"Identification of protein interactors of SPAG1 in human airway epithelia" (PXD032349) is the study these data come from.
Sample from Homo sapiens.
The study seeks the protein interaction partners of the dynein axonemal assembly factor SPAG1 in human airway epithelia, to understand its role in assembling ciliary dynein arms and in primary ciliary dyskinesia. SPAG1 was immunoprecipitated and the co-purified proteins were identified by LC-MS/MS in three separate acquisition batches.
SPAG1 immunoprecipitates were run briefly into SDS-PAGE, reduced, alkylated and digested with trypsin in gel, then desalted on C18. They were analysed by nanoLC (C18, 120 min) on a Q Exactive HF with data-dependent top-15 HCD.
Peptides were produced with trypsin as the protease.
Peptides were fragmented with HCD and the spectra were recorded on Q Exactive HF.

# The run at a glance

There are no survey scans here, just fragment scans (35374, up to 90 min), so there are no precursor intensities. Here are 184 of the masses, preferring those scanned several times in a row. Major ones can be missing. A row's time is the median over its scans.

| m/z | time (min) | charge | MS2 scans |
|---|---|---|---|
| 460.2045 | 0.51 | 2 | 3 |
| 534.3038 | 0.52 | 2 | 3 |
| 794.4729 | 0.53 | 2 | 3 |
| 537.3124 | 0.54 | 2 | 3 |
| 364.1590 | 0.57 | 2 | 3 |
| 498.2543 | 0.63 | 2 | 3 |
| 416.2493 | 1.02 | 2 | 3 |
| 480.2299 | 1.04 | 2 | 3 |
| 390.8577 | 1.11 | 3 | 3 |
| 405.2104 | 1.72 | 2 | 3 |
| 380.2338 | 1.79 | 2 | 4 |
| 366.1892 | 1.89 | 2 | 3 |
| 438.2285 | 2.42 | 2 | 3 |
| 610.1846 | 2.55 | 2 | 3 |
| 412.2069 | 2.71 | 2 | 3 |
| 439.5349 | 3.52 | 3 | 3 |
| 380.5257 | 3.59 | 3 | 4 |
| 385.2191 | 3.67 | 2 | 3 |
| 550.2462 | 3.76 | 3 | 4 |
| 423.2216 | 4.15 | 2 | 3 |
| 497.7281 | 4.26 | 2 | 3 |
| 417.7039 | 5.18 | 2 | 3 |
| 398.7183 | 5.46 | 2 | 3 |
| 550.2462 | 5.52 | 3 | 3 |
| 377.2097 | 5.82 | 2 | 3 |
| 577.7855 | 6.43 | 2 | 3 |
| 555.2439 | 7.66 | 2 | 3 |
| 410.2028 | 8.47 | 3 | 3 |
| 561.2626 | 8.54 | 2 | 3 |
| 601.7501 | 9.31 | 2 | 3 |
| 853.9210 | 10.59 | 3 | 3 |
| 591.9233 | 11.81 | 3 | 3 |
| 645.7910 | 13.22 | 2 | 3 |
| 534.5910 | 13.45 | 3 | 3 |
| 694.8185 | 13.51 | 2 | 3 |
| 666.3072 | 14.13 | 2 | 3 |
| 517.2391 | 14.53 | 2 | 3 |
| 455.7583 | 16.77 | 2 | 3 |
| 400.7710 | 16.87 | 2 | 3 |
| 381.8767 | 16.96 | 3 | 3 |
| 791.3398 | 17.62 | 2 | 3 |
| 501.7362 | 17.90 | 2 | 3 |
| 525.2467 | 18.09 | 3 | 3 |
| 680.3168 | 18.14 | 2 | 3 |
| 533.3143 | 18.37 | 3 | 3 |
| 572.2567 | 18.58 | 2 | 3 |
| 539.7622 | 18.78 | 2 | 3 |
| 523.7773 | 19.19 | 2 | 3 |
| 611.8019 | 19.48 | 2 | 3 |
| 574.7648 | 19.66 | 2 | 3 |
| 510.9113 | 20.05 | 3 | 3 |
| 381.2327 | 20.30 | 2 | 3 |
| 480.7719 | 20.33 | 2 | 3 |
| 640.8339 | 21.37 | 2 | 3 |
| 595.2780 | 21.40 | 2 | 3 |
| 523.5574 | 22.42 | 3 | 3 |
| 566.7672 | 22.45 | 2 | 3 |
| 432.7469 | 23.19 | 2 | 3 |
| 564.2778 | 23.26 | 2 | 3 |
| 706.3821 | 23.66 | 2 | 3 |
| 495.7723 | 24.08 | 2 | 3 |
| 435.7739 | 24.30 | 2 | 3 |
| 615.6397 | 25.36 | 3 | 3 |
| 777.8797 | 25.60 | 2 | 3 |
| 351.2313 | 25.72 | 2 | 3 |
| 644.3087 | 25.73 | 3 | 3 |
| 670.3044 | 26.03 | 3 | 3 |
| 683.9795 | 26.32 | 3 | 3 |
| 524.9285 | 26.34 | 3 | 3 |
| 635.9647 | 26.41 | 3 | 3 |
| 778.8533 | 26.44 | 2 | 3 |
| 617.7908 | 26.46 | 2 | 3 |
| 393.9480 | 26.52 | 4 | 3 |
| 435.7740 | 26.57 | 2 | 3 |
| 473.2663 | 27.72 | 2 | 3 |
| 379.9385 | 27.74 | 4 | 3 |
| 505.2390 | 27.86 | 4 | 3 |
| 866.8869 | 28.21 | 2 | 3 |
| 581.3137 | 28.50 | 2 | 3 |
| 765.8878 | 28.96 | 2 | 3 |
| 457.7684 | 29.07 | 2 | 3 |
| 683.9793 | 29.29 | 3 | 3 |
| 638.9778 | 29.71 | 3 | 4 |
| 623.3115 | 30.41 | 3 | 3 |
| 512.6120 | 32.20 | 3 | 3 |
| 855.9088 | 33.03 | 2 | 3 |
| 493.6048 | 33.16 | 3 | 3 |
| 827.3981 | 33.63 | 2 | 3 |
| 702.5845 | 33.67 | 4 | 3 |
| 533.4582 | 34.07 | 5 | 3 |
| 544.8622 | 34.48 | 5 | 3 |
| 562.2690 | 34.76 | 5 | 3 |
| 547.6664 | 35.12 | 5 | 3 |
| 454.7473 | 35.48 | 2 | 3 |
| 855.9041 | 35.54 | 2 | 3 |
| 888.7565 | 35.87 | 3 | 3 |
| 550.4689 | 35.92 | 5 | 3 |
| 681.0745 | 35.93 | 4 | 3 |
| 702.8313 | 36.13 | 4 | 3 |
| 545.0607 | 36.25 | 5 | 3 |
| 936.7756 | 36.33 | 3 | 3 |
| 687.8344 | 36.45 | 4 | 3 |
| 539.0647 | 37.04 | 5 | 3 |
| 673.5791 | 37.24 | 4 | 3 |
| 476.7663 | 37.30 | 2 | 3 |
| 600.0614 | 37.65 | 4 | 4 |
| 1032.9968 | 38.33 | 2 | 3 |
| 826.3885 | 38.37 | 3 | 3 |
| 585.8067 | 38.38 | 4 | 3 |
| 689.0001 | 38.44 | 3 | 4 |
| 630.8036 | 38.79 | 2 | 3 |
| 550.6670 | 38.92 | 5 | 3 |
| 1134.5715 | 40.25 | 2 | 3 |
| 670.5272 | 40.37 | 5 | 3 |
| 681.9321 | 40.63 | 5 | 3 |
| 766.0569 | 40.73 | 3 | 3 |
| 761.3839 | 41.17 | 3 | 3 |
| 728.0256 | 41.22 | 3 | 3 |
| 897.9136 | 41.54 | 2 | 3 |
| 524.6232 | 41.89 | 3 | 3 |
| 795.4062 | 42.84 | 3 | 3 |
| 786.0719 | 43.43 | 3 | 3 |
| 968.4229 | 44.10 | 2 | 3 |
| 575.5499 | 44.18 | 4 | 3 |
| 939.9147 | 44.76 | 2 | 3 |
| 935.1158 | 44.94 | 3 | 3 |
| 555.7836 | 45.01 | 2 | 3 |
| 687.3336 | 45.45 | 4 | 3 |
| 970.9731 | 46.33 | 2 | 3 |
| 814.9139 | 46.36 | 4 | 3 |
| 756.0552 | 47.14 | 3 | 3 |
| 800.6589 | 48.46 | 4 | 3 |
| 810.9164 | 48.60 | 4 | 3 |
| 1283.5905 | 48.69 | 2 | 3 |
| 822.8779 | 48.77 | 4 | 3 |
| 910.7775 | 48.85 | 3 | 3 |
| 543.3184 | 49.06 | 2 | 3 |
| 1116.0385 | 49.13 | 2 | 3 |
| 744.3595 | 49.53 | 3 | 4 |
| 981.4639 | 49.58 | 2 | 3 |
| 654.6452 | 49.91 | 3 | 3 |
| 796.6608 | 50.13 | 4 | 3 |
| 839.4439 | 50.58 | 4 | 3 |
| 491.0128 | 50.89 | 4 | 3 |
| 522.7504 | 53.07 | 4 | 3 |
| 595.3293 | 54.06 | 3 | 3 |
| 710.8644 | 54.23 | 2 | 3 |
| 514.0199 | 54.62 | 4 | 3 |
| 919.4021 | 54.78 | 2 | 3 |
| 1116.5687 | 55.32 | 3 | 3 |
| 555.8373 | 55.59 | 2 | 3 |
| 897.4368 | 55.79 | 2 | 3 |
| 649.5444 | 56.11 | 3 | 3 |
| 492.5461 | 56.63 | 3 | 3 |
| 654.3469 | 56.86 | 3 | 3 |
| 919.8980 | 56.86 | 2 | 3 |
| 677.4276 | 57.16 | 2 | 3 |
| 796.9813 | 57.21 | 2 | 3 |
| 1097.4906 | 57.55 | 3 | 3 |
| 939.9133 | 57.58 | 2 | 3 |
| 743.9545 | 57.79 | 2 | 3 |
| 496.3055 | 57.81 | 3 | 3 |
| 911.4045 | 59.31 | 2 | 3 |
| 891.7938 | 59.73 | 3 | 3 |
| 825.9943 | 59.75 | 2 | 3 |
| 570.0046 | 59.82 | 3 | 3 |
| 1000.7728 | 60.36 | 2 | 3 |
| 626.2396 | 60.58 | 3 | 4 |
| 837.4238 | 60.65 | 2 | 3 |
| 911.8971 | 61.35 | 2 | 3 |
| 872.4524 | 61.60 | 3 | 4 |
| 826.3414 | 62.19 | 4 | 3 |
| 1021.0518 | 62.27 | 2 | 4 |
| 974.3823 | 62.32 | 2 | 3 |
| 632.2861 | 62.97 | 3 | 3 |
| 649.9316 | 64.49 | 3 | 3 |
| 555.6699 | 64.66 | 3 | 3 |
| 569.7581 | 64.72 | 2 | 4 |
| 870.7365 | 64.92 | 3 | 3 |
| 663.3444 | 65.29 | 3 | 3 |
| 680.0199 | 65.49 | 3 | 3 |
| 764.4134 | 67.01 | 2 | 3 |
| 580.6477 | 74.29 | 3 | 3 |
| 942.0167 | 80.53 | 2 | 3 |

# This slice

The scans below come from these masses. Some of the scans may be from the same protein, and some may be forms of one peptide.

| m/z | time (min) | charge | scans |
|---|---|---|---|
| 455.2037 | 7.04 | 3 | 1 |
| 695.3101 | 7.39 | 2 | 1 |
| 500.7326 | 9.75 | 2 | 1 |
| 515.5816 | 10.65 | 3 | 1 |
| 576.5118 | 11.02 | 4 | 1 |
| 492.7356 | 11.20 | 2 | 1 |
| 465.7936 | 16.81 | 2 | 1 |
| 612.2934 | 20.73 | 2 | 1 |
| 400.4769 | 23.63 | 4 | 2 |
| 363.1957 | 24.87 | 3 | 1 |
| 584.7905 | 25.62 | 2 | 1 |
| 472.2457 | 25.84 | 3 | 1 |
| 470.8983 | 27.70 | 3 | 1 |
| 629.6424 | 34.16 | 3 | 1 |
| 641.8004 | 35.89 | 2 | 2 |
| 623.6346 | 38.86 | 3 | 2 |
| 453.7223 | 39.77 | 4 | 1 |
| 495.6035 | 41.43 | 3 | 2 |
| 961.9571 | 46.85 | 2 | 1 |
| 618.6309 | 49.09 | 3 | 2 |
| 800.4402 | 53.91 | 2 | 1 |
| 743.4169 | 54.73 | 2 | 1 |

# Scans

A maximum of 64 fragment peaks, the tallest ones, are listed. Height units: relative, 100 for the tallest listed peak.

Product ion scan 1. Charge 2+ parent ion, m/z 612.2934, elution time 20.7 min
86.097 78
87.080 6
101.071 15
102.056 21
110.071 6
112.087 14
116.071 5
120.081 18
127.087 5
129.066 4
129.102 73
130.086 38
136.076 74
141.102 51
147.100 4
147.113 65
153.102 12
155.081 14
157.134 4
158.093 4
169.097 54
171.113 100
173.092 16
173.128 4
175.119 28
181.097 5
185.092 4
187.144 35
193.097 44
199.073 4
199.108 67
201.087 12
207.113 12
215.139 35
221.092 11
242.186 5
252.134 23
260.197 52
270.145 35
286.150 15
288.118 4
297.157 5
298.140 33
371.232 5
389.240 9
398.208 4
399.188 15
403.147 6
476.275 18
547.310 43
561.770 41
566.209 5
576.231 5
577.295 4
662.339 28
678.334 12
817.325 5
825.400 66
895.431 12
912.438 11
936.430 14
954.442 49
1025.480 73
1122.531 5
Peptide candidates:
- TPAQ[Deamidated]YDASELK (prob. 99%)
Ion assignments: Imm-L/I 86.10, Imm-E 102.06, y1-18 129.10, y1-17 130.09, Imm-Y 136.08, internal PA-28 141.10, y1 147.11, internal PA 169.10, a2 171.11, internal AQ[Deamidated]-28 173.09, b2-18 181.10, b2 199.11, internal AQ[Deamidated] 201.09, y2-18 242.19, b3-18 252.13, y2 260.20, b3 270.15, internal ASE 288.12, internal PAQ[Deamidated] 298.14, y3-18 371.23, y3 389.24, b4 399.19, internal DASE 403.15, y4 476.28, y5 547.31, y10^2+ 561.77, internal PAQ[Deamidated]YD 576.23, y6 662.34, y7 825.40, y8-18 936.43, y8 954.44, y9 1025.48, y10 1122.53

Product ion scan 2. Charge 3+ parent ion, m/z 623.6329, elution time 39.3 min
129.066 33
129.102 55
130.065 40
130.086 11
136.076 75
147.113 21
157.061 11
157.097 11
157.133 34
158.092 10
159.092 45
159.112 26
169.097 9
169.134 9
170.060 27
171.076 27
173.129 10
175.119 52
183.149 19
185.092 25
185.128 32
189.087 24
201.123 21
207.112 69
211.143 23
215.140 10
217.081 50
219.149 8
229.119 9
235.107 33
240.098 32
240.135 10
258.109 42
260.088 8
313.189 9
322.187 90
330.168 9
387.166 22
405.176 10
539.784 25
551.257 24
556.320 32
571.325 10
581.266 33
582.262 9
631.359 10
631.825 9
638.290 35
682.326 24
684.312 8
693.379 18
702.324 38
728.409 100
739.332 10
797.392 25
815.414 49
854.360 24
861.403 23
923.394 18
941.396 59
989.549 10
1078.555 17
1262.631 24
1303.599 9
Peptide candidates:
- TDLEKDIISDTSGD[Carbamidomethyl]FR (prob. 70%)
Ion assignments: y1-17 158.09, y1 175.12, a2 189.09, b2 217.08, y2 322.19, b3 330.17, y4 551.26, y5 638.29, b6-18 684.31, b6 702.32, y6 739.33, b7 815.41, y7 854.36, y8 941.40

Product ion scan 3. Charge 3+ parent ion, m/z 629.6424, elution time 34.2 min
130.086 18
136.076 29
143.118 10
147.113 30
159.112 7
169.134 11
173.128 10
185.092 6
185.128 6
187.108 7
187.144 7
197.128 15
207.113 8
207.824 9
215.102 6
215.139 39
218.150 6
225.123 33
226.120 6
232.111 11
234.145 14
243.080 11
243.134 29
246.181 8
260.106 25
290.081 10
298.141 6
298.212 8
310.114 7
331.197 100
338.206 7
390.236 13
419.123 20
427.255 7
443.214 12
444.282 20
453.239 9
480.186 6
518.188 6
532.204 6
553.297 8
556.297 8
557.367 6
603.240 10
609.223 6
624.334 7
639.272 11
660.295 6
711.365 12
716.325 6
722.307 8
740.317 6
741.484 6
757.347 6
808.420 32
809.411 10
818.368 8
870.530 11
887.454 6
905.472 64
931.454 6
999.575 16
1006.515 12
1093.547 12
Peptide candidates:
- [Acetyl]-LSLEGDHSTPPSAYGSVK (prob. 90%)
Ion assignments: y1-17 130.09, Imm-Y 136.08, y1 147.11, internal PS 185.09, y4-17^2+ 187.11, a2 215.14, b2-18 225.12, b2 243.13, y2 246.18, internal GDH 310.11, b3-18 338.21, y4 390.24, y9^2+ 453.24, y5 553.30, y6 624.33, y7 711.37, y15-18^2+ 757.35, y8 808.42, y9-18 887.45, y9 905.47, y10 1006.52, y11 1093.55

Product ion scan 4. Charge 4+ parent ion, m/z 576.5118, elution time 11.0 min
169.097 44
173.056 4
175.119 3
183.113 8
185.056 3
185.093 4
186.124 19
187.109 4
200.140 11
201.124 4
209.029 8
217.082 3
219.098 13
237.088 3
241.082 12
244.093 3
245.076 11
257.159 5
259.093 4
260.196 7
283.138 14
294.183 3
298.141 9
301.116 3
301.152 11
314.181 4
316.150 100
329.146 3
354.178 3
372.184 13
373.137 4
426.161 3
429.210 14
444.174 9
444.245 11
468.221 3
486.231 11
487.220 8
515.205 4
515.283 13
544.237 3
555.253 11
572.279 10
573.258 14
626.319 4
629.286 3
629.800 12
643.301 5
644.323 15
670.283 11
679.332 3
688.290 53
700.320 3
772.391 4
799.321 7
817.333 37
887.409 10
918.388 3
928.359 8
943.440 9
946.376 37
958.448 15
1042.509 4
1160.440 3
Peptide candidates:
- KGAGDGSDEEVDGKADGAEAKPAE (prob. 99%)
Ion assignments: b2-17 169.10, internal GD 173.06, b2 186.12, internal KA 200.14, internal DE-28 217.08, y2 219.10, internal EE-18 241.08, internal AGD 244.09, internal DE 245.08, b3 257.16, internal EE 259.09, y3-18 298.14, internal GAGD 301.12, internal DGK 301.15, b4 314.18, y3 316.15, internal GAEA 329.15, internal DGAE 373.14, b5 429.21, y4 444.25, b6-18 468.22, b6 486.23, y5 515.28, b7-18 555.25, y12^2+ 572.28, b7 573.26, y6-18 626.32, y13^2+ 629.80, y6 644.32, b8-18 670.28, y14^2+ 679.33, b8 688.29, y8 772.39, b9-18 799.32, b9 817.33, y9 887.41, b10-18 928.36, b10 946.38, y10 958.45

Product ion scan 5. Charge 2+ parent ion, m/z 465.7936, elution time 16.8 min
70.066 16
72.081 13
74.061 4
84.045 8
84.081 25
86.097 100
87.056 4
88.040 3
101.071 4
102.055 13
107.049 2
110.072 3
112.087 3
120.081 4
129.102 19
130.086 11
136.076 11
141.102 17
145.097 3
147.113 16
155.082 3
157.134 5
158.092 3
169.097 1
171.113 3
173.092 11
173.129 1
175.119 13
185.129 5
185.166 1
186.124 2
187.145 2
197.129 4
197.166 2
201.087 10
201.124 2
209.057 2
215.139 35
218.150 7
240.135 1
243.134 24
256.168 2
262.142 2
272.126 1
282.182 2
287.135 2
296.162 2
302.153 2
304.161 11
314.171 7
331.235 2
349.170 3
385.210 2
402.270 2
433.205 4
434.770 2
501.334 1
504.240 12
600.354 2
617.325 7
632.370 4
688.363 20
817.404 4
Peptide candidates:
- [Carbamidomethyl]-KLMVALAK (prob. 60%)
- K[Carbamidomethyl]LMVALAK (prob. 15%)
Ion assignments (first sequence): Imm-V 72.08, Imm-K-17 84.08, Imm-L/I 86.10, y1-18 129.10, y1-17 130.09, y1 147.11, b1 186.12, y2-17 201.12, y2 218.15, internal ALA 256.17, b2-17 282.18, internal MVA 302.15, y3 331.24, y4 402.27, y5 501.33, b5 600.35

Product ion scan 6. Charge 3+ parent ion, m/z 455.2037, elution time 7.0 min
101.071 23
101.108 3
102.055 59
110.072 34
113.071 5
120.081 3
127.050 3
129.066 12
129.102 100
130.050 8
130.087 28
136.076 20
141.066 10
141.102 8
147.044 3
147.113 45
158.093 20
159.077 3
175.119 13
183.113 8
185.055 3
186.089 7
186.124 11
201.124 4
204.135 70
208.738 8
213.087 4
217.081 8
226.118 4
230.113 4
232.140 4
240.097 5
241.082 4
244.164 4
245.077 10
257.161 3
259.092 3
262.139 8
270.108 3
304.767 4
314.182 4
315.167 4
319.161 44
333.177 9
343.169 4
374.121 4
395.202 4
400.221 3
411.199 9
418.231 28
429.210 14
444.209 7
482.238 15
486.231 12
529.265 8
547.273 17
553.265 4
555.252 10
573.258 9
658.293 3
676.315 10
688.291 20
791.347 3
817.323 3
Against scan 4, this peptide measures about 939.43 Da lighter. The peaks in common include scan 4's b2, b3, b4, b5, b6, b7 and b8.
Peptide candidates:
- KGAGDGSDEEVDGK (prob. 99%)
Ion assignments: internal GA-28 101.07, a1 101.11, Imm-E 102.06, b3-18^2+ 120.08, internal GA 129.07, y1-18 129.10, y1-17 130.09, y1 147.11, internal GAG 186.09, b2 186.12, y2 204.14, internal DE-28 217.08, internal EE-18 241.08, internal DE 245.08, b3 257.16, internal EE 259.09, b4 314.18, y3 319.16, internal DEE 374.12, y4-18 400.22, b5-18 411.20, y4 418.23, b5 429.21, b6 486.23, y5-18 529.27, y5 547.27, b7-18 555.25, b7 573.26, y6 676.32, b8 688.29, y7 791.35

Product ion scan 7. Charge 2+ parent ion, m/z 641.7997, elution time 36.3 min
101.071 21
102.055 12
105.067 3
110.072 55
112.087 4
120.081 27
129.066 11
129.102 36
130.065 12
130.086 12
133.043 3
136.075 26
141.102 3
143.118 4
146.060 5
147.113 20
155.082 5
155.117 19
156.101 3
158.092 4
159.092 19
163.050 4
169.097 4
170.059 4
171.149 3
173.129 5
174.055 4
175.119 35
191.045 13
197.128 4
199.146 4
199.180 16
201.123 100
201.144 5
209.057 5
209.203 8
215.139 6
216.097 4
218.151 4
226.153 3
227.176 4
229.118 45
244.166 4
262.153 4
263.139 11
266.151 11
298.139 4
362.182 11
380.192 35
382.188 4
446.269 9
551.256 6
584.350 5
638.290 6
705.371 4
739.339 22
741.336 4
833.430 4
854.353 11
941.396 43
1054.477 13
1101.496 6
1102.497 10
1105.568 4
Peptide candidates:
- DIISDTSGD[Carbamidomethyl]FR (prob. 60%)
Ion assignments: Imm-R-17 112.09, Imm-F 120.08, y1-17 158.09, y1 175.12, a2 201.12, b2 229.12, y4 551.26, y5 638.29, y6 739.34, y8 941.40, y9 1054.48

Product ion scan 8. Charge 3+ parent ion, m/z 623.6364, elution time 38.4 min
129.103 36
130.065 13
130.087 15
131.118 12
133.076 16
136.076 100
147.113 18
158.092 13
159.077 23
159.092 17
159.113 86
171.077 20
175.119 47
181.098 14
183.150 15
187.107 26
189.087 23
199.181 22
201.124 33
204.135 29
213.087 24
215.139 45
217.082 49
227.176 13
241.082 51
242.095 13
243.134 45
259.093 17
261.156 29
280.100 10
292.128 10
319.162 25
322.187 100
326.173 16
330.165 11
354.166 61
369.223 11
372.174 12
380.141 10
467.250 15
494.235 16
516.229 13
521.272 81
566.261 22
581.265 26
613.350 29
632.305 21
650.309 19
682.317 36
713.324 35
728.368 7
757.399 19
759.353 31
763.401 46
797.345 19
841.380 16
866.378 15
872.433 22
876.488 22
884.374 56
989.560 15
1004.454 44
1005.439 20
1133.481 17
Peptide candidates:
- TDLE[Carbamidomethyl]KDIISDTSGDFR (prob. 40%)
- TDLEK[Carbamidomethyl]DIISDTSGDFR (prob. 15%)
- TDLEKD[Carbamidomethyl]IISDTSGDFR (prob. 10%)
Ion assignments (first sequence): y1-17 158.09, y1 175.12, a2 189.09, b2 217.08, y2 322.19, b3 330.17, y4 494.24, b4 516.23, y5 581.27, y6 682.32, b6 759.35, y7 797.35, b7 872.43, y8 884.37

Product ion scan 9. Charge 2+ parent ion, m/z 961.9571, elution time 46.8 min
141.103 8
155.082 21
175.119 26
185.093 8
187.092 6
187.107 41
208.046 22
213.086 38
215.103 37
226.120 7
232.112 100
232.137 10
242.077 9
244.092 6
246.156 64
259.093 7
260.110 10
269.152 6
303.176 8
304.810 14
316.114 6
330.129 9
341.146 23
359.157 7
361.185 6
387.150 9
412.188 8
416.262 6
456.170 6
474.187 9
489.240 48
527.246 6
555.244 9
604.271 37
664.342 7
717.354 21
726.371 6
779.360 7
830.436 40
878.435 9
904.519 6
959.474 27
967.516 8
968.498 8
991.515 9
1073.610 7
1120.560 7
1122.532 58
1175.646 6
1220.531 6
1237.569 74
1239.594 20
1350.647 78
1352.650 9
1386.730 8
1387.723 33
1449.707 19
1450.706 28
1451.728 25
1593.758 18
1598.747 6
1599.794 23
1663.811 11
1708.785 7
Peptide candidates:
- AE[Methyl]DGSVIDYELIDQDAR (prob. 85%)
Ion assignments: y1 175.12, a2 187.11, b2 215.10, internal DQ 244.09, y2 246.16, internal E[Methyl]D 259.09, internal E[Methyl]DG 316.11, b3 330.13, a4 359.16, y3 361.19, b4 387.15, b5-18 456.17, b5 474.19, y4 489.24, b6-18 555.24, y5 604.27, y6 717.35, y7 830.44, y8 959.47, y9 1122.53, y10-17 1220.53, y10 1237.57, y11 1350.65, y12 1449.71, y12 iso1 1450.71, y14 1593.76, y15 1708.79

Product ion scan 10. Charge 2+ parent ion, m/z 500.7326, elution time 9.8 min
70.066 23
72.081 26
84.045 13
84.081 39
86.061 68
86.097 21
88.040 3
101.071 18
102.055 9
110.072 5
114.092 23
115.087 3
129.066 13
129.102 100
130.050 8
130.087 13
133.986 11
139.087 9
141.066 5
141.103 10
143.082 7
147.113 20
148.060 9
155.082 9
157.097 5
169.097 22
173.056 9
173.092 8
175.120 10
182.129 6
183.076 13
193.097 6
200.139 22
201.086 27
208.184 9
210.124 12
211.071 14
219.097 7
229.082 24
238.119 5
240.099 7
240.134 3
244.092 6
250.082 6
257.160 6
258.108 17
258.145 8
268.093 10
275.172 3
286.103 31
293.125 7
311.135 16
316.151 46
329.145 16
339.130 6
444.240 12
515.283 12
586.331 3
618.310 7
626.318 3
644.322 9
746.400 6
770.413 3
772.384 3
Against scan 4, this peptide measures about 1302.57 Da lighter. The peaks in common include that scan's y2, y3, y5, y6 and y8.
Peptide candidates:
- [Acetyl]-ADGAEAKPAE (prob. 80%)
Ion assignments: Imm-P 70.07, Imm-E-18 84.05, Imm-K-17 84.08, a1 86.06, Imm-D 88.04, Imm-E 102.06, y1-18 130.05, y1 148.06, a2 201.09, b2-18 211.07, y2 219.10, b2 229.08, internal DGA 244.09, a3 258.11, y5^2+ 258.15, b3-18 268.09, b3 286.10, y3 316.15, internal GAEA 329.15, b4-18 339.13, y5 515.28, y6-18 626.32, y6 644.32, y8 772.38

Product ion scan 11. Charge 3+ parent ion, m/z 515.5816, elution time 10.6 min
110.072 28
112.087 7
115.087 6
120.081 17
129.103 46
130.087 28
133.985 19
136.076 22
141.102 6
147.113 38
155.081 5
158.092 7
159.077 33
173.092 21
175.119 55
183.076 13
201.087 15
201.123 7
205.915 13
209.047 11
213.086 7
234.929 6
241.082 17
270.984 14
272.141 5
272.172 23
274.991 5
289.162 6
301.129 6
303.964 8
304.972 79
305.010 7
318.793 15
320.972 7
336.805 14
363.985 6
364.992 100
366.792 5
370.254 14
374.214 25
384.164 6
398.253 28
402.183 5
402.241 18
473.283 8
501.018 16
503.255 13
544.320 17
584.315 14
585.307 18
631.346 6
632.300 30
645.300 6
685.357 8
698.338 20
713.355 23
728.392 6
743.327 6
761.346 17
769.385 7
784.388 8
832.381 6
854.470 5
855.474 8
Peptide candidates:
- RQLE[Carbamidomethyl]EAEEEAQR (prob. 65%)
- [Carbamidomethyl]-RQLEEAEEEAQR (prob. 20%)
Ion assignments (first sequence): Imm-R-17 112.09, y1-17 158.09, y1 175.12, a3 370.25, y3 374.21, b3 398.25, y4 503.26, b4 584.32, y5 632.30, b5 713.36, y6-18 743.33, y6 761.35, b6 784.39, y7 832.38

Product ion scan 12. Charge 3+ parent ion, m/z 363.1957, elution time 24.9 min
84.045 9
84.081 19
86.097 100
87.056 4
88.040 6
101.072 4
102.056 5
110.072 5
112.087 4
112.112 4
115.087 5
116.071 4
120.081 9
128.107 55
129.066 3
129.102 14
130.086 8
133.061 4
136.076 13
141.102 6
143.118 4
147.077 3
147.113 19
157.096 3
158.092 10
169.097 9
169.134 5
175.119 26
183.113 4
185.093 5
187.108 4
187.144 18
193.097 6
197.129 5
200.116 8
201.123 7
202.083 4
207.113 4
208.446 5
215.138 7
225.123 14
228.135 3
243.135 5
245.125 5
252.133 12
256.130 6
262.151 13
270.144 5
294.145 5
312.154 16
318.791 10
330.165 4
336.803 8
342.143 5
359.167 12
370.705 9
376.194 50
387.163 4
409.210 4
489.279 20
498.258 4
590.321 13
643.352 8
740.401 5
Peptide candidates:
- [Acetyl]-LSSPATLNSR (prob. 90%)
Ion assignments: Imm-L/I 86.10, Imm-N 87.06, Imm-R-17 112.09, a1 128.11, internal PA-28 141.10, internal SP-28 157.10, y1-17 158.09, internal PA 169.10, y1 175.12, internal SP 185.09, internal NS 202.08, a2 215.14, b2-18 225.12, internal LN 228.14, b2 243.14, y2-17 245.13, internal PAT-18 252.13, internal SPA 256.13, y2 262.15, internal PAT 270.14, b3-18 312.15, b3 330.17, y3-17 359.17, y7-18^2+ 370.71, y3 376.19, b4-18 409.21, y4 489.28, b5 498.26, y5 590.32, y6-18 643.35, y7-18 740.40

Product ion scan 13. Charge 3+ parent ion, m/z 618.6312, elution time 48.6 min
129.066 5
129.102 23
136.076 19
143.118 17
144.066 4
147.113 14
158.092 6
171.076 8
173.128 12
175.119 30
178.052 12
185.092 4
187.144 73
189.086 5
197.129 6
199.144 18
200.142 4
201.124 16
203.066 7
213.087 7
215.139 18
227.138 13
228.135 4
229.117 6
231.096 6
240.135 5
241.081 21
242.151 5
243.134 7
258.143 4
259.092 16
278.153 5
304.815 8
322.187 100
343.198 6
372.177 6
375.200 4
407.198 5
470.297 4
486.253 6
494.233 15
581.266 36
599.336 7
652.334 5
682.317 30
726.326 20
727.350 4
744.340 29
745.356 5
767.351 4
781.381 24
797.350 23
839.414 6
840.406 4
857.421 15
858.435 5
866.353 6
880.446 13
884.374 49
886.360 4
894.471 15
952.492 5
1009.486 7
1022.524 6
Peptide candidates:
- [Acetyl]-TDLEKDIISDTSGDFR (prob. 90%)
Ion assignments: b1 144.07, y1-17 158.09, internal TS-18 171.08, internal IS-28 173.13, y1 175.12, internal TS 189.09, internal IS 201.12, internal SD 203.07, internal LE-28 215.14, internal DL 229.12, a2 231.10, internal EK-18 240.14, b2-18 241.08, internal LE 243.13, internal EK 258.14, b2 259.09, y2 322.19, b3 372.18, internal KDII 470.30, internal DLEK 486.25, y4 494.23, y5 581.27, y6 682.32, b6-18 726.33, b6 744.34, y7 797.35, b7-18 839.41, b7-17 840.41, b7 857.42, y8-18 866.35, y8 884.37, b8-18 952.49

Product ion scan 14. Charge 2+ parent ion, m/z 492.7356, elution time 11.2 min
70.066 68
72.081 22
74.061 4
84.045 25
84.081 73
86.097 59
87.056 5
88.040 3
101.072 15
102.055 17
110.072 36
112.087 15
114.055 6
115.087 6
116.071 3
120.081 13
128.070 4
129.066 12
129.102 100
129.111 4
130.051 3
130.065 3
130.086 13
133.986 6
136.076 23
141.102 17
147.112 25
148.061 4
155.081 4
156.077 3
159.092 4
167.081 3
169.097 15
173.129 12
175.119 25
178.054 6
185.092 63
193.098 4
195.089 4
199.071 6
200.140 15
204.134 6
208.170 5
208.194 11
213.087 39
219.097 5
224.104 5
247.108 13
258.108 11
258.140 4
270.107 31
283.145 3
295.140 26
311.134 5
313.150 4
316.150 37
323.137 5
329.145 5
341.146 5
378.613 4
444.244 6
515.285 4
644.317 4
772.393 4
Relative to scan 4, the neutral mass is about 1318.56 Da lighter. Recurring here: scan 4's y2, y3, y4, y5, y6 and y8.
Peptide candidates:
- [Delta:H(2)C(2)]-ADGAEAKPAE (prob. 85%)
Ion assignments: Imm-P 70.07, Imm-E-18 84.05, Imm-K-17 84.08, Imm-D 88.04, Imm-E 102.06, y1-18 130.05, y1 148.06, a2 185.09, b2 213.09, y2 219.10, internal GAE 258.11, y5^2+ 258.14, b3 270.11, a4 313.15, y3 316.15, b4-18 323.14, internal GAEA 329.15, b4 341.15, y4 444.24, y5 515.29, y6 644.32, y8 772.39

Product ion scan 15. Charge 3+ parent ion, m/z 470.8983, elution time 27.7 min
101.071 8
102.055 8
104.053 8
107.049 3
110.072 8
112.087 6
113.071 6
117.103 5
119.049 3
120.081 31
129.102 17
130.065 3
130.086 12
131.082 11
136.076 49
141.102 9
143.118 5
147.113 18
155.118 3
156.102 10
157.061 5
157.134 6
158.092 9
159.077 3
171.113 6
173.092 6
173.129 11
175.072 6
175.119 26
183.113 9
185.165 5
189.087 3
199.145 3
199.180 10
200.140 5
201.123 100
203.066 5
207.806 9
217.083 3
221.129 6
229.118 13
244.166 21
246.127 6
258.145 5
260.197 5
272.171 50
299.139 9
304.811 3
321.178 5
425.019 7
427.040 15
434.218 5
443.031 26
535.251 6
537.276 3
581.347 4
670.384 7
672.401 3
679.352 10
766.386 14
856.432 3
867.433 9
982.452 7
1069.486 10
Peptide candidates:
- DIISDTSGD[Carbamidomethyl]FRK (prob. 70%)
Ion assignments: Imm-R-17 112.09, Imm-F 120.08, y1-18 129.10, y1-17 130.09, y1 147.11, a2 201.12, b2 229.12, y7^2+ 434.22, y9^2+ 535.25, y5 679.35, y6 766.39, y7 867.43, y8 982.45, y9 1069.49

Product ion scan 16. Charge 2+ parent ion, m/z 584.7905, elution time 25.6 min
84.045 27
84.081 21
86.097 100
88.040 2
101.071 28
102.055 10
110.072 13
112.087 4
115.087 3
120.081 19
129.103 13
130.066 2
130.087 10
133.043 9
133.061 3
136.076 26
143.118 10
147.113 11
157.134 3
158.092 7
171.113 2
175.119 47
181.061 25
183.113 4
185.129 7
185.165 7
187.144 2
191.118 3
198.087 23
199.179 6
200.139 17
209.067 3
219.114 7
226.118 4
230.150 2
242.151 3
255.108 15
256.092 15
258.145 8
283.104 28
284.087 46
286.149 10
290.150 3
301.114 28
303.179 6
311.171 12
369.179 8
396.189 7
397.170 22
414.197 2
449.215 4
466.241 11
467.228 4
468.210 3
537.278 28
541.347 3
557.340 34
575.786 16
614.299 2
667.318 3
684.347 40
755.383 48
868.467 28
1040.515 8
Peptide candidates:
- QD[Carbamidomethyl]IAFAYQR (prob. 90%)
Ion assignments: Imm-Q-17 84.05, Imm-L/I 86.10, a1 101.07, Imm-R-17 112.09, Imm-F 120.08, Imm-Y 136.08, internal IA-28 157.13, y1-17 158.09, y1 175.12, internal IA 185.13, internal AF-28 191.12, internal AF 219.11, b2-18 283.10, b2-17 284.09, y2-17 286.15, internal AFA 290.15, b2 301.11, y2 303.18, b3-18 396.19, b3-17 397.17, b3 414.20, y3-17 449.22, y3 466.24, b4-18 467.23, b4-17 468.21, y4 537.28, prec-18^2+ 575.79, b5-18 614.30, y5-17 667.32, y5 684.35, y6 755.38, y7 868.47, y8 1040.52

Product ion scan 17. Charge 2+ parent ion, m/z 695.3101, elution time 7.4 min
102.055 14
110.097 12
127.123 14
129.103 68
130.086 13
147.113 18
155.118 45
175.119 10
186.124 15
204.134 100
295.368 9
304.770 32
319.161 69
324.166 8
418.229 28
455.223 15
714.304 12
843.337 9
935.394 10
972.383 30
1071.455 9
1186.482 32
Compared with scan 6, the neutral mass is about 26.02 Da heavier. Shared peaks include scan 6's y1, y2, y3 and y4. Moved by the same mass: that scan's b5 to 455.22, b8 to 714.30.
Peptide candidates:
- [Delta:H(2)C(2)]-KGAGDGSDEEVDGK (prob. 75%)
Ion assignments: Imm-E 102.06, a1 127.12, y1-18 129.10, y1-17 130.09, y1 147.11, b1 155.12, y2-18 186.12, y2 204.13, y3 319.16, y4 418.23, b5 455.22, b8 714.30, y9 935.39, b10 972.38, b11 1071.46, b12 1186.48

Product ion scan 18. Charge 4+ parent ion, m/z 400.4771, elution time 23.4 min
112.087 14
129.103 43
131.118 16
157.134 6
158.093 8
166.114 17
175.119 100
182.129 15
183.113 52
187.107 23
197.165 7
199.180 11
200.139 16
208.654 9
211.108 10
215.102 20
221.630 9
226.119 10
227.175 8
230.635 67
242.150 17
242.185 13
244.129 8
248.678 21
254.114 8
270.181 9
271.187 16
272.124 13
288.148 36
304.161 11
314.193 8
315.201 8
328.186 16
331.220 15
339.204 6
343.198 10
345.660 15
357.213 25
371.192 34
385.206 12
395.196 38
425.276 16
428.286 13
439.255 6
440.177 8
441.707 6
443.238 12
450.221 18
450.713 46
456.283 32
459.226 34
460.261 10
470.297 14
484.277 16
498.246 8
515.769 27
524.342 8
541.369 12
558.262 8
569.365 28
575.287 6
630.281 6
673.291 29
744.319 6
Peptide candidates:
- LKDVLLQVDDERR (prob. 99%)
Ion assignments: Imm-R-17 112.09, y1-17 158.09, y2^2+ 166.11, y1 175.12, internal DV-28 187.11, internal LL-28 199.18, internal DV 215.10, y3-18^2+ 221.63, internal LL 227.18, y3^2+ 230.64, internal LQ 242.15, b2 242.19, internal KD 244.13, y4^2+ 288.15, y2-17 314.19, internal DVL 328.19, y2 331.22, b3-18 339.20, internal KDV 343.20, y5^2+ 345.66, b3 357.21, y6^2+ 395.20, a4 428.29, b4-17 439.26, y3-17 443.24, y7-18^2+ 450.22, y7-17^2+ 450.71, b4 456.28, y7^2+ 459.23, y3 460.26, y8^2+ 515.77, a5 541.37, y4-17 558.26, b5 569.37, y4 575.29, y5-17 673.29

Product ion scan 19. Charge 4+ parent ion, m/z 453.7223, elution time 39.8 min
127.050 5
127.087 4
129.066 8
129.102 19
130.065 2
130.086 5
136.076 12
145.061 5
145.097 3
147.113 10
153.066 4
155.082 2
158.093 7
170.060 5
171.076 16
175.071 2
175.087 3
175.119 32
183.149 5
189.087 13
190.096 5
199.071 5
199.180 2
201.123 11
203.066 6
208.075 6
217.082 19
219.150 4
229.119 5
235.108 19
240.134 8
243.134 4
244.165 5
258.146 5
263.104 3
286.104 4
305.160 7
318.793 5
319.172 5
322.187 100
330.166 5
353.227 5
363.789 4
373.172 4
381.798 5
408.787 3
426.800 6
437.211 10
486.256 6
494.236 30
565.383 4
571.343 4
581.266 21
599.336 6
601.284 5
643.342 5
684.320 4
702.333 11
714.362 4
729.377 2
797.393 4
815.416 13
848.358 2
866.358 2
Against scan 13, this peptide measures about 42.01 Da lighter. Shared peaks include that scan's y1, y2, y4 and y5. Shifted by that mass: that scan's b2 to 217.08, b3 to 330.17, b6 to 702.33, b7 to 815.42.
Peptide candidates:
- TDLEKDIISDTSGDFR (prob. 99%)
Ion assignments: internal SG-18 127.05, internal SG 145.06, y1-17 158.09, internal SD-28 175.07, y1 175.12, a2 189.09, b2-18 199.07, internal IS 201.12, internal SD 203.07, b2 217.08, internal DL 229.12, internal DF-28 235.11, internal EK-18 240.13, internal LE 243.13, internal EK 258.15, internal DF 263.10, y2-17 305.16, y2 322.19, b3 330.17, internal EKD 373.17, y3 437.21, internal DLEK 486.26, y4 494.24, y5 581.27, b6-18 684.32, b6 702.33, b7 815.42, y8-18 866.36

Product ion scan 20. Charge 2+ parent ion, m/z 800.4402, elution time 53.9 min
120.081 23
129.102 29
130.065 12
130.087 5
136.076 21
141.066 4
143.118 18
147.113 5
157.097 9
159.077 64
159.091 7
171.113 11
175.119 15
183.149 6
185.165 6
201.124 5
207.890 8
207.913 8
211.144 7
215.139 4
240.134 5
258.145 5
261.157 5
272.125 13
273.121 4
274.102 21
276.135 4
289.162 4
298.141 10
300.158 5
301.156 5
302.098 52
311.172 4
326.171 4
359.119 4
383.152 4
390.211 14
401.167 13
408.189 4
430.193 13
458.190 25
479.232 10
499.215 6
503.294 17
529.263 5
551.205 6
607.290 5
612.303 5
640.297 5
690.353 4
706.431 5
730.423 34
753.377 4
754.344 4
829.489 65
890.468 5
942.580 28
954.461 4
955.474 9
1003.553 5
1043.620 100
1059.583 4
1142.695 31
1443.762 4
Peptide candidates:
- GVDE[Carbamidomethyl]VTIVNILTNR (prob. 75%)
Ion assignments: a2 129.10, b2 157.10, y1 175.12, internal VT 201.12, internal TI 215.14, b3 272.13, internal DE[Carbamidomethyl]-28 274.10, y2 289.16, internal DE[Carbamidomethyl] 302.10, y3 390.21, internal VDE[Carbamidomethyl] 401.17, a4 430.19, b4 458.19, y4 503.29, b6-18 640.30, y6 730.42, b7-18 753.38, y7 829.49, y8 942.58, y9 1043.62, y10 1142.70

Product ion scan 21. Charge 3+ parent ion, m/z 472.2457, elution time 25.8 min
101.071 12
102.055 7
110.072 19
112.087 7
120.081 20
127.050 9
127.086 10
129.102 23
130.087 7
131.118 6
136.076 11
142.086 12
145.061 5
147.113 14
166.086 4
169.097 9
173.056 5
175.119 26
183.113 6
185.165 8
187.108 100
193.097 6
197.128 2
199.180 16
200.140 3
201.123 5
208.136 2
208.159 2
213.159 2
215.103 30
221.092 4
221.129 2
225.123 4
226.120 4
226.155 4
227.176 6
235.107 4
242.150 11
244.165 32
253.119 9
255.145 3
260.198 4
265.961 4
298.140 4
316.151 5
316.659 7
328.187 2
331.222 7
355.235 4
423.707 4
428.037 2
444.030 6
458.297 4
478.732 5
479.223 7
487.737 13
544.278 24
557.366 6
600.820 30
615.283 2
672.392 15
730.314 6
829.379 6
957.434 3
Peptide candidates:
- DVLLQVDDE[Carbamidomethyl]RR (prob. 35%)
- DVLLQVDD[Carbamidomethyl]ERR (prob. 35%)
Ion assignments (first sequence): Imm-Q 101.07, Imm-R-17 112.09, y1 175.12, internal VL-28 185.17, a2 187.11, internal LL-28 199.18, internal VL 213.16, b2 215.10, internal LL 227.18, internal LQ 242.15, y4^2+ 316.66, b3 328.19, y2 331.22, internal LLQ 355.24, y6^2+ 423.71, y7-18^2+ 478.73, y7-17^2+ 479.22, y7^2+ 487.74, y8^2+ 544.28, y9^2+ 600.82, y4-17 615.28, y5-17 730.31, y6-17 829.38, y7-17 957.43

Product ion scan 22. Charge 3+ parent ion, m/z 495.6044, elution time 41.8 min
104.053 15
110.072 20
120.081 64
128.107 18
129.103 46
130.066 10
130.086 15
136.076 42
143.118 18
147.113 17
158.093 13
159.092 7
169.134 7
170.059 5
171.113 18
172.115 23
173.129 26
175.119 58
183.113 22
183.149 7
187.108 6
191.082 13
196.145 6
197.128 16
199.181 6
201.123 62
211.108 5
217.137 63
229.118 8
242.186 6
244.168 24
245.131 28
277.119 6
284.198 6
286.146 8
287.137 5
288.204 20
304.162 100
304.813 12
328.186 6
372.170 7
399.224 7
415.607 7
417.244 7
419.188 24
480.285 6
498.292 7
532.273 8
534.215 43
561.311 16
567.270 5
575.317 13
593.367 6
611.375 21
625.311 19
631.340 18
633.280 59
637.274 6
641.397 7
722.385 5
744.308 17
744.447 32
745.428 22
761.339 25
Peptide candidates:
- [Acetyl]-LKDVLLQVDDER (prob. 80%)
Ion assignments: a1 128.11, y1-17 158.09, y1 175.12, b2 284.20, y2-17 287.14, y2 304.16, internal DVL 328.19, y6-18^2+ 372.17, b3 399.22, y3 419.19, b4-18 480.29, b4 498.29, y4 534.22, b5-18 593.37, b5 611.38, y5 633.28, y6-17 744.31, y6 761.34

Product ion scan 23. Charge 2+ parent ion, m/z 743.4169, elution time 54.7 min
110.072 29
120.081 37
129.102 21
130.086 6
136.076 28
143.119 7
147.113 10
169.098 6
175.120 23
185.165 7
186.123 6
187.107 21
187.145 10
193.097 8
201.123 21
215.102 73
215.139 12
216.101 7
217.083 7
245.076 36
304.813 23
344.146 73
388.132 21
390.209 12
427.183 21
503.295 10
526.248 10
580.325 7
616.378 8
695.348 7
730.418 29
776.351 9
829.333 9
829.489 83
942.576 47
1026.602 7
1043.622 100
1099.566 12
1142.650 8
Peptide candidates:
- VDEVTIVNILTNR (prob. 99%)
Ion assignments: y1 175.12, a2 187.11, internal TI-28 187.15, internal VT 201.12, b2 215.10, internal TI 215.14, internal DE-28 217.08, internal DE 245.08, b3 344.15, y3 390.21, y4 503.30, b5-18 526.25, y5 616.38, y6 730.42, y7 829.49, y8 942.58, y9-17 1026.60, y9 1043.62

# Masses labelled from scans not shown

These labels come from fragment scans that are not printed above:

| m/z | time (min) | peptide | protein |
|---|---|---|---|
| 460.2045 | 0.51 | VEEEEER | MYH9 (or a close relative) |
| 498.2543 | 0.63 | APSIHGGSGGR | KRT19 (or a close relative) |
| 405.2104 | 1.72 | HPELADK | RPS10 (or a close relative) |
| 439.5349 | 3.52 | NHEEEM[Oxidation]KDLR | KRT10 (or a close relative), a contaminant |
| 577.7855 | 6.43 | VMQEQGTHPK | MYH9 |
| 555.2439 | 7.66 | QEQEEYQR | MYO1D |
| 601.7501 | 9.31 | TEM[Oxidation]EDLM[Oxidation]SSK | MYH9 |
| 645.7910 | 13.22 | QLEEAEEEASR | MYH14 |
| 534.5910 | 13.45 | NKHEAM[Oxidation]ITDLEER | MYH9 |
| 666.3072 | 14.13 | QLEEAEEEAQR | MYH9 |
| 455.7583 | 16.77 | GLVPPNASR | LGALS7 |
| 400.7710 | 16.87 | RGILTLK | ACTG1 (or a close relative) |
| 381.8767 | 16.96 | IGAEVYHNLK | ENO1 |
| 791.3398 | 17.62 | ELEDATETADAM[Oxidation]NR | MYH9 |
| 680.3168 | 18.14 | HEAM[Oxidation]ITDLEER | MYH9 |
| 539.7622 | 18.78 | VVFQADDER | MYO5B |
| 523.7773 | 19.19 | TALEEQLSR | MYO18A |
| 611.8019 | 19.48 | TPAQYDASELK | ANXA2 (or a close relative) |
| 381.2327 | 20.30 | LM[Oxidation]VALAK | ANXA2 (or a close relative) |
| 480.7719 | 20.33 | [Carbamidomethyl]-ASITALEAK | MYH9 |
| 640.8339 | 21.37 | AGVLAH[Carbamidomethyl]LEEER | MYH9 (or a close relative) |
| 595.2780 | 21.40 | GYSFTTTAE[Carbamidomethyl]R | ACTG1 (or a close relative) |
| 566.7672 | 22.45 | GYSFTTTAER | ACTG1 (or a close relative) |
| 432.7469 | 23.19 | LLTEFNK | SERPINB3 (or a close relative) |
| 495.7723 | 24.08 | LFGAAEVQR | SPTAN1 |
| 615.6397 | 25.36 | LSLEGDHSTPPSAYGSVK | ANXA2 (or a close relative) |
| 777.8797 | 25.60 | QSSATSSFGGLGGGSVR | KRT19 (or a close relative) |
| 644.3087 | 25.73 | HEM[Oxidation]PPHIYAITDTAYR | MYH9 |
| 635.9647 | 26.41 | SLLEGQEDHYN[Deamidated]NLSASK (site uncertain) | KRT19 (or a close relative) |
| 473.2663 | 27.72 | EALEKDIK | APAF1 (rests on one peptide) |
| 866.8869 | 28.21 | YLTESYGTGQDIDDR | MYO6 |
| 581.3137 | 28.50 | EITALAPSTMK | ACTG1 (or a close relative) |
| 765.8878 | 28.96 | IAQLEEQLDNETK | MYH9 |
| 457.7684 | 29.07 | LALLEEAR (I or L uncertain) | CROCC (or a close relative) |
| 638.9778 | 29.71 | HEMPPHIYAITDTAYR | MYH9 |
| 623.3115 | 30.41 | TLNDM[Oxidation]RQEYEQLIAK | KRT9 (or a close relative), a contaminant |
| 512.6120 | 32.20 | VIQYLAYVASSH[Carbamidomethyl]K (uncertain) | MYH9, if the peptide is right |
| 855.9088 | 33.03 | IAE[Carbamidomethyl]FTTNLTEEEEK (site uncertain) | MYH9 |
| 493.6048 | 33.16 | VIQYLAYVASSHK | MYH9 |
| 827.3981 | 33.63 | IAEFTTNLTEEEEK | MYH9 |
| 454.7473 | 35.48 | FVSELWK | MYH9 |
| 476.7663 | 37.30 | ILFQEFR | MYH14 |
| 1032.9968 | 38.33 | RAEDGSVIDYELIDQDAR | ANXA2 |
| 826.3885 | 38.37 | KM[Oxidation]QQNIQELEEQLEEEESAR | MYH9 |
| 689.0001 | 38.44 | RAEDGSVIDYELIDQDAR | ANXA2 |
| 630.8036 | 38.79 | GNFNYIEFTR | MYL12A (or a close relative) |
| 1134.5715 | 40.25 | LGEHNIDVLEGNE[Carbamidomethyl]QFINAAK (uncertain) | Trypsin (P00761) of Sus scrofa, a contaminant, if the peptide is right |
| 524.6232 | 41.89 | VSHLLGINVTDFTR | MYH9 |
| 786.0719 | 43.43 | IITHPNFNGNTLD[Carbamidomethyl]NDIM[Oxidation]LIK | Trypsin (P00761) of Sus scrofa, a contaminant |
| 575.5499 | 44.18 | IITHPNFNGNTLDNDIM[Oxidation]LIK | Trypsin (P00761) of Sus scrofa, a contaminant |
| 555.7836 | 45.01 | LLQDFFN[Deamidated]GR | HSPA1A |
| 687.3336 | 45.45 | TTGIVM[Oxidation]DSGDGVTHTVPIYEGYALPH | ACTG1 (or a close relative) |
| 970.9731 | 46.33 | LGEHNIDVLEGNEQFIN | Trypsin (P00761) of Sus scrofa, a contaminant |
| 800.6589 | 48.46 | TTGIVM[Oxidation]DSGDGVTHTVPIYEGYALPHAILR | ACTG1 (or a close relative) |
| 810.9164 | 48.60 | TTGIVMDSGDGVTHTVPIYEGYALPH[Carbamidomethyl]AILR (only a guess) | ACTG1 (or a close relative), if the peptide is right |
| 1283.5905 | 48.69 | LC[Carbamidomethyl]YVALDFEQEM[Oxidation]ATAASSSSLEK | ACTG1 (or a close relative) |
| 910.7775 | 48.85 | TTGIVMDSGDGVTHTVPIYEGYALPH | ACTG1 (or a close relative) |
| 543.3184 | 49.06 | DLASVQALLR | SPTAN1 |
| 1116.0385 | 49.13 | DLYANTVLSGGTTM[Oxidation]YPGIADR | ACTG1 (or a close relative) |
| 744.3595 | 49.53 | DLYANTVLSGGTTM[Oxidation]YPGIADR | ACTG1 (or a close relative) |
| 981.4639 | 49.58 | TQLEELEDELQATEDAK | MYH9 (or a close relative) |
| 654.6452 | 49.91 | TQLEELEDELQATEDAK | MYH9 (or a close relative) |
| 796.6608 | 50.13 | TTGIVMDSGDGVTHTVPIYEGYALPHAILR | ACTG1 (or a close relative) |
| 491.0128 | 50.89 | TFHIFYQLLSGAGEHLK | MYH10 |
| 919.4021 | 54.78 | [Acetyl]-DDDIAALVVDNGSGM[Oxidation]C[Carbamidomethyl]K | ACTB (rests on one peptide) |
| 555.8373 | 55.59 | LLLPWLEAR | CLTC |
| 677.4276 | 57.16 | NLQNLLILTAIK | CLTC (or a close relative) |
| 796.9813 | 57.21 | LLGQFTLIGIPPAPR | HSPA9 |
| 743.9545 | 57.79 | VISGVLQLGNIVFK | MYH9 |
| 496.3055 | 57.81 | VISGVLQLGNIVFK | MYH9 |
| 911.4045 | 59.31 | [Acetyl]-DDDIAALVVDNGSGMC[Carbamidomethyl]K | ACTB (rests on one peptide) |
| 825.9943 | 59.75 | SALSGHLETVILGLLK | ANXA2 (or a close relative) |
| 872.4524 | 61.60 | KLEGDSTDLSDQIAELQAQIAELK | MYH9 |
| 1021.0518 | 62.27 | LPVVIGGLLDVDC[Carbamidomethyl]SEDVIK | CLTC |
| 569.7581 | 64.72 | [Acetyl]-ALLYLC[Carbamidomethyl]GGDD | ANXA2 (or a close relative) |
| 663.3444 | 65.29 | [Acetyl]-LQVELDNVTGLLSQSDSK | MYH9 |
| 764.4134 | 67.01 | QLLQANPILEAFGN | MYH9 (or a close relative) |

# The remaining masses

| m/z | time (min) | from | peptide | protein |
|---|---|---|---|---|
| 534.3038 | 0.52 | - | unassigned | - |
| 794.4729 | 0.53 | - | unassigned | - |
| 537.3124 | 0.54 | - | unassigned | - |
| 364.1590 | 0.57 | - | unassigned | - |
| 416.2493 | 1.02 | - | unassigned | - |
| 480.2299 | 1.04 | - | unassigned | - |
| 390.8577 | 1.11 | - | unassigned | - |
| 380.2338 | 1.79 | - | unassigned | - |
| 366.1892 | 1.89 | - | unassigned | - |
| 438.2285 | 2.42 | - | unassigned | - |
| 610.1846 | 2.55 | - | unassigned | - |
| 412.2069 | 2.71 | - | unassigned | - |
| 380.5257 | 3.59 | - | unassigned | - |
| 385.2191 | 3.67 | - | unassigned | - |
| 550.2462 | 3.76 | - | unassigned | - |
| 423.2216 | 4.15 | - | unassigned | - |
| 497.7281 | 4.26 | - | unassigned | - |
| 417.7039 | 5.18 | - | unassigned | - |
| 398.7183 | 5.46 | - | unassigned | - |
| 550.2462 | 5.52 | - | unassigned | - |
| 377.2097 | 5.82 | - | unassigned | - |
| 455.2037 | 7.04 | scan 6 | KGAGDGSDEEVDGK | MYH9 |
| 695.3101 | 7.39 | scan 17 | [Delta:H(2)C(2)]-KGAGDGSDEEVDGK (uncertain) | MYH9, if the peptide is right |
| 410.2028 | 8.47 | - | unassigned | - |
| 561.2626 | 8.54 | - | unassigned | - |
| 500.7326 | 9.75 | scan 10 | [Acetyl]-ADGAEAKPAE (uncertain) | MYH9, if the peptide is right |
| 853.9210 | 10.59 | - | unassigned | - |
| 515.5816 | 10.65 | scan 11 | RQLE[Carbamidomethyl]EAEEEAQR (site uncertain) | MYH9 |
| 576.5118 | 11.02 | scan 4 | KGAGDGSDEEVDGKADGAEAKPAE | MYH9 |
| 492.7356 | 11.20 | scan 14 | [Delta:H(2)C(2)]-ADGAEAKPAE | MYH9 |
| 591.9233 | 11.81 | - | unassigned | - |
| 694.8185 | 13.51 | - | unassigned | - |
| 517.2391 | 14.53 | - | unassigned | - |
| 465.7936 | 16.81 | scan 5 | [Carbamidomethyl]-KLMVALAK (uncertain) | ANXA2 (or a close relative), if the peptide is right |
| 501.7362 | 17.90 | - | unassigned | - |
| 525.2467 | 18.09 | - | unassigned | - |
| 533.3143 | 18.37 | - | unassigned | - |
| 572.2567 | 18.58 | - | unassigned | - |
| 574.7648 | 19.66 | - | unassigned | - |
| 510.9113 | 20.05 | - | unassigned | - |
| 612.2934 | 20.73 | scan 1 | TPAQ[Deamidated]YDASELK | ANXA2 (or a close relative) |
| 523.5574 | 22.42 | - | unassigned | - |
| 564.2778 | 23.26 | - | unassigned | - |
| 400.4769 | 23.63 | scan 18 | LKDVLLQVDDERR | MYH9 |
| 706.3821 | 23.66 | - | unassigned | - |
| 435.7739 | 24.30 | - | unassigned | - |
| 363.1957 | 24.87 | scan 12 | [Acetyl]-LSSPATLNSR | Trypsin (P00761) of Sus scrofa, a contaminant |
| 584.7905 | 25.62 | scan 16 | QD[Carbamidomethyl]IAFAYQR | ANXA2 |
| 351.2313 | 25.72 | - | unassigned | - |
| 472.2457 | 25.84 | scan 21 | DVLLQVDDE[Carbamidomethyl]RR (only a guess) | MYH9, if the peptide is right |
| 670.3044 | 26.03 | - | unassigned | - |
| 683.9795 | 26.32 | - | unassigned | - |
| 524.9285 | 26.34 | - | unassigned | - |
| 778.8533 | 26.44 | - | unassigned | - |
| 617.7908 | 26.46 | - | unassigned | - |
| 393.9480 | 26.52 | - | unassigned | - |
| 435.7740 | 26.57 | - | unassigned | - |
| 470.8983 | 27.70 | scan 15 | DIISDTSGD[Carbamidomethyl]FRK (uncertain) | ANXA2 (or a close relative), if the peptide is right |
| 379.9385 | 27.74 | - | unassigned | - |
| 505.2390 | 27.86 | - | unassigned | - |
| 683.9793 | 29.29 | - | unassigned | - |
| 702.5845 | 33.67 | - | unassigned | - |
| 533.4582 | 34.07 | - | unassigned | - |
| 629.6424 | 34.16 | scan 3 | [Acetyl]-LSLEGDHSTPPSAYGSVK | ANXA2 (or a close relative) |
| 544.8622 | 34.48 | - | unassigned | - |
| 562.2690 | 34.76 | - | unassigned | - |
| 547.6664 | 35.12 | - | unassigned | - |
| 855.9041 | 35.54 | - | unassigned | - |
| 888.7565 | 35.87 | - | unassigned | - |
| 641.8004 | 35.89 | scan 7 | DIISDTSGD[Carbamidomethyl]FR (uncertain) | ANXA2 (or a close relative), if the peptide is right |
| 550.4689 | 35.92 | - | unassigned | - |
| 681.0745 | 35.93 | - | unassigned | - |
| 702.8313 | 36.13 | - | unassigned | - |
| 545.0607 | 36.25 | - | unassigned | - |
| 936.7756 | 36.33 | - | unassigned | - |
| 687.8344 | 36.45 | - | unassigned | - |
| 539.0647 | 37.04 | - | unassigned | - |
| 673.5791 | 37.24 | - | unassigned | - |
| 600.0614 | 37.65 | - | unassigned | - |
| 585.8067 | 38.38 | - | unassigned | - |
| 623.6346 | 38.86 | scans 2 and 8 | TDLEKDIISDTSGD[Carbamidomethyl]FR (uncertain) | ANXA2 (or a close relative), if the peptide is right |
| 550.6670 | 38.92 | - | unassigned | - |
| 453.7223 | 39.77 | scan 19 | TDLEKDIISDTSGDFR | ANXA2 (or a close relative) |
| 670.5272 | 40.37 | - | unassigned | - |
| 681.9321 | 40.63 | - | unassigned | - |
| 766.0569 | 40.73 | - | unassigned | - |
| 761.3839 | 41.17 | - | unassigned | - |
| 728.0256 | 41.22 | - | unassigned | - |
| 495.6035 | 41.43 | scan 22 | [Acetyl]-LKDVLLQVDDER (uncertain) | MYH9, if the peptide is right |
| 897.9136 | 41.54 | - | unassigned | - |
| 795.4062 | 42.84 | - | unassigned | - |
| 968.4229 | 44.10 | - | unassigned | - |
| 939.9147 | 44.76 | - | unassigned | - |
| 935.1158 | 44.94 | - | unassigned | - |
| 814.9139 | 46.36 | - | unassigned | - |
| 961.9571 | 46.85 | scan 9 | AE[Methyl]DGSVIDYELIDQDAR | ANXA2 |
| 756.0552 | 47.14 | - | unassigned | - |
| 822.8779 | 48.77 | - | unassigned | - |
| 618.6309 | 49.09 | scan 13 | [Acetyl]-TDLEKDIISDTSGDFR | ANXA2 (or a close relative) |
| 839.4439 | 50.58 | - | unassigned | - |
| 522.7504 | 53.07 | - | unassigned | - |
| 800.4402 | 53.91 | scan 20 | GVDE[Carbamidomethyl]VTIVNILTNR (uncertain) | ANXA2, if the peptide is right |
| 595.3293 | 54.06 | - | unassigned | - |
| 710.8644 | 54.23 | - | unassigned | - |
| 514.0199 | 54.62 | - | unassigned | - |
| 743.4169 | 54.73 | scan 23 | VDEVTIVNILTNR | ANXA2 |
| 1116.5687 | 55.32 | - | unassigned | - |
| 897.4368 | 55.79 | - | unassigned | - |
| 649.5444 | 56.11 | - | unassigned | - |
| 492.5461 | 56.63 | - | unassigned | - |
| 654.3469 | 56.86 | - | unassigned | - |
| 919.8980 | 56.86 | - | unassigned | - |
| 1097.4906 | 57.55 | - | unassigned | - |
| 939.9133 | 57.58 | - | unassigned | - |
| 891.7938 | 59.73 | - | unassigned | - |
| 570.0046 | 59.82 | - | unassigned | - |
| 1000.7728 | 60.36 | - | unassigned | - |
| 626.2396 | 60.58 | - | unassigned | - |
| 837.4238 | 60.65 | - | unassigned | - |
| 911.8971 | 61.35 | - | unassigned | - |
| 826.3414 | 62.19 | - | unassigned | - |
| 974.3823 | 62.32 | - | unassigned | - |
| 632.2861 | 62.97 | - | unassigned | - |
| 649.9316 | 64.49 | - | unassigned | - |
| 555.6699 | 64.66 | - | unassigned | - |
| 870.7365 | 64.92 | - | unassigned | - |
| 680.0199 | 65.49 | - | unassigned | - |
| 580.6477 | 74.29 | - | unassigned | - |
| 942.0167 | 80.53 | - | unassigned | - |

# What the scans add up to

- Scans 1, 3, 9, 13, 16, 19 and 23: 6 peptides of Annexin A2 (ANXA2, P07355). These scans cover residues 11-28, 51-63, 69-77, 105-115, 153-168 and 180-196 of its 339 residues. 3 of the peptides could also come from a close relative. Scans 2, 5, 7, 8, 15 and 20 may belong here too.
- Scans 4, 6, 11, 14 and 18: 5 peptides of Myosin-9 (MYH9, P35579). These scans cover residues 1844-1856, 1877-1888 and 1937-1960 of its 1960 residues. Scans 10, 17, 21 and 22 may belong here too.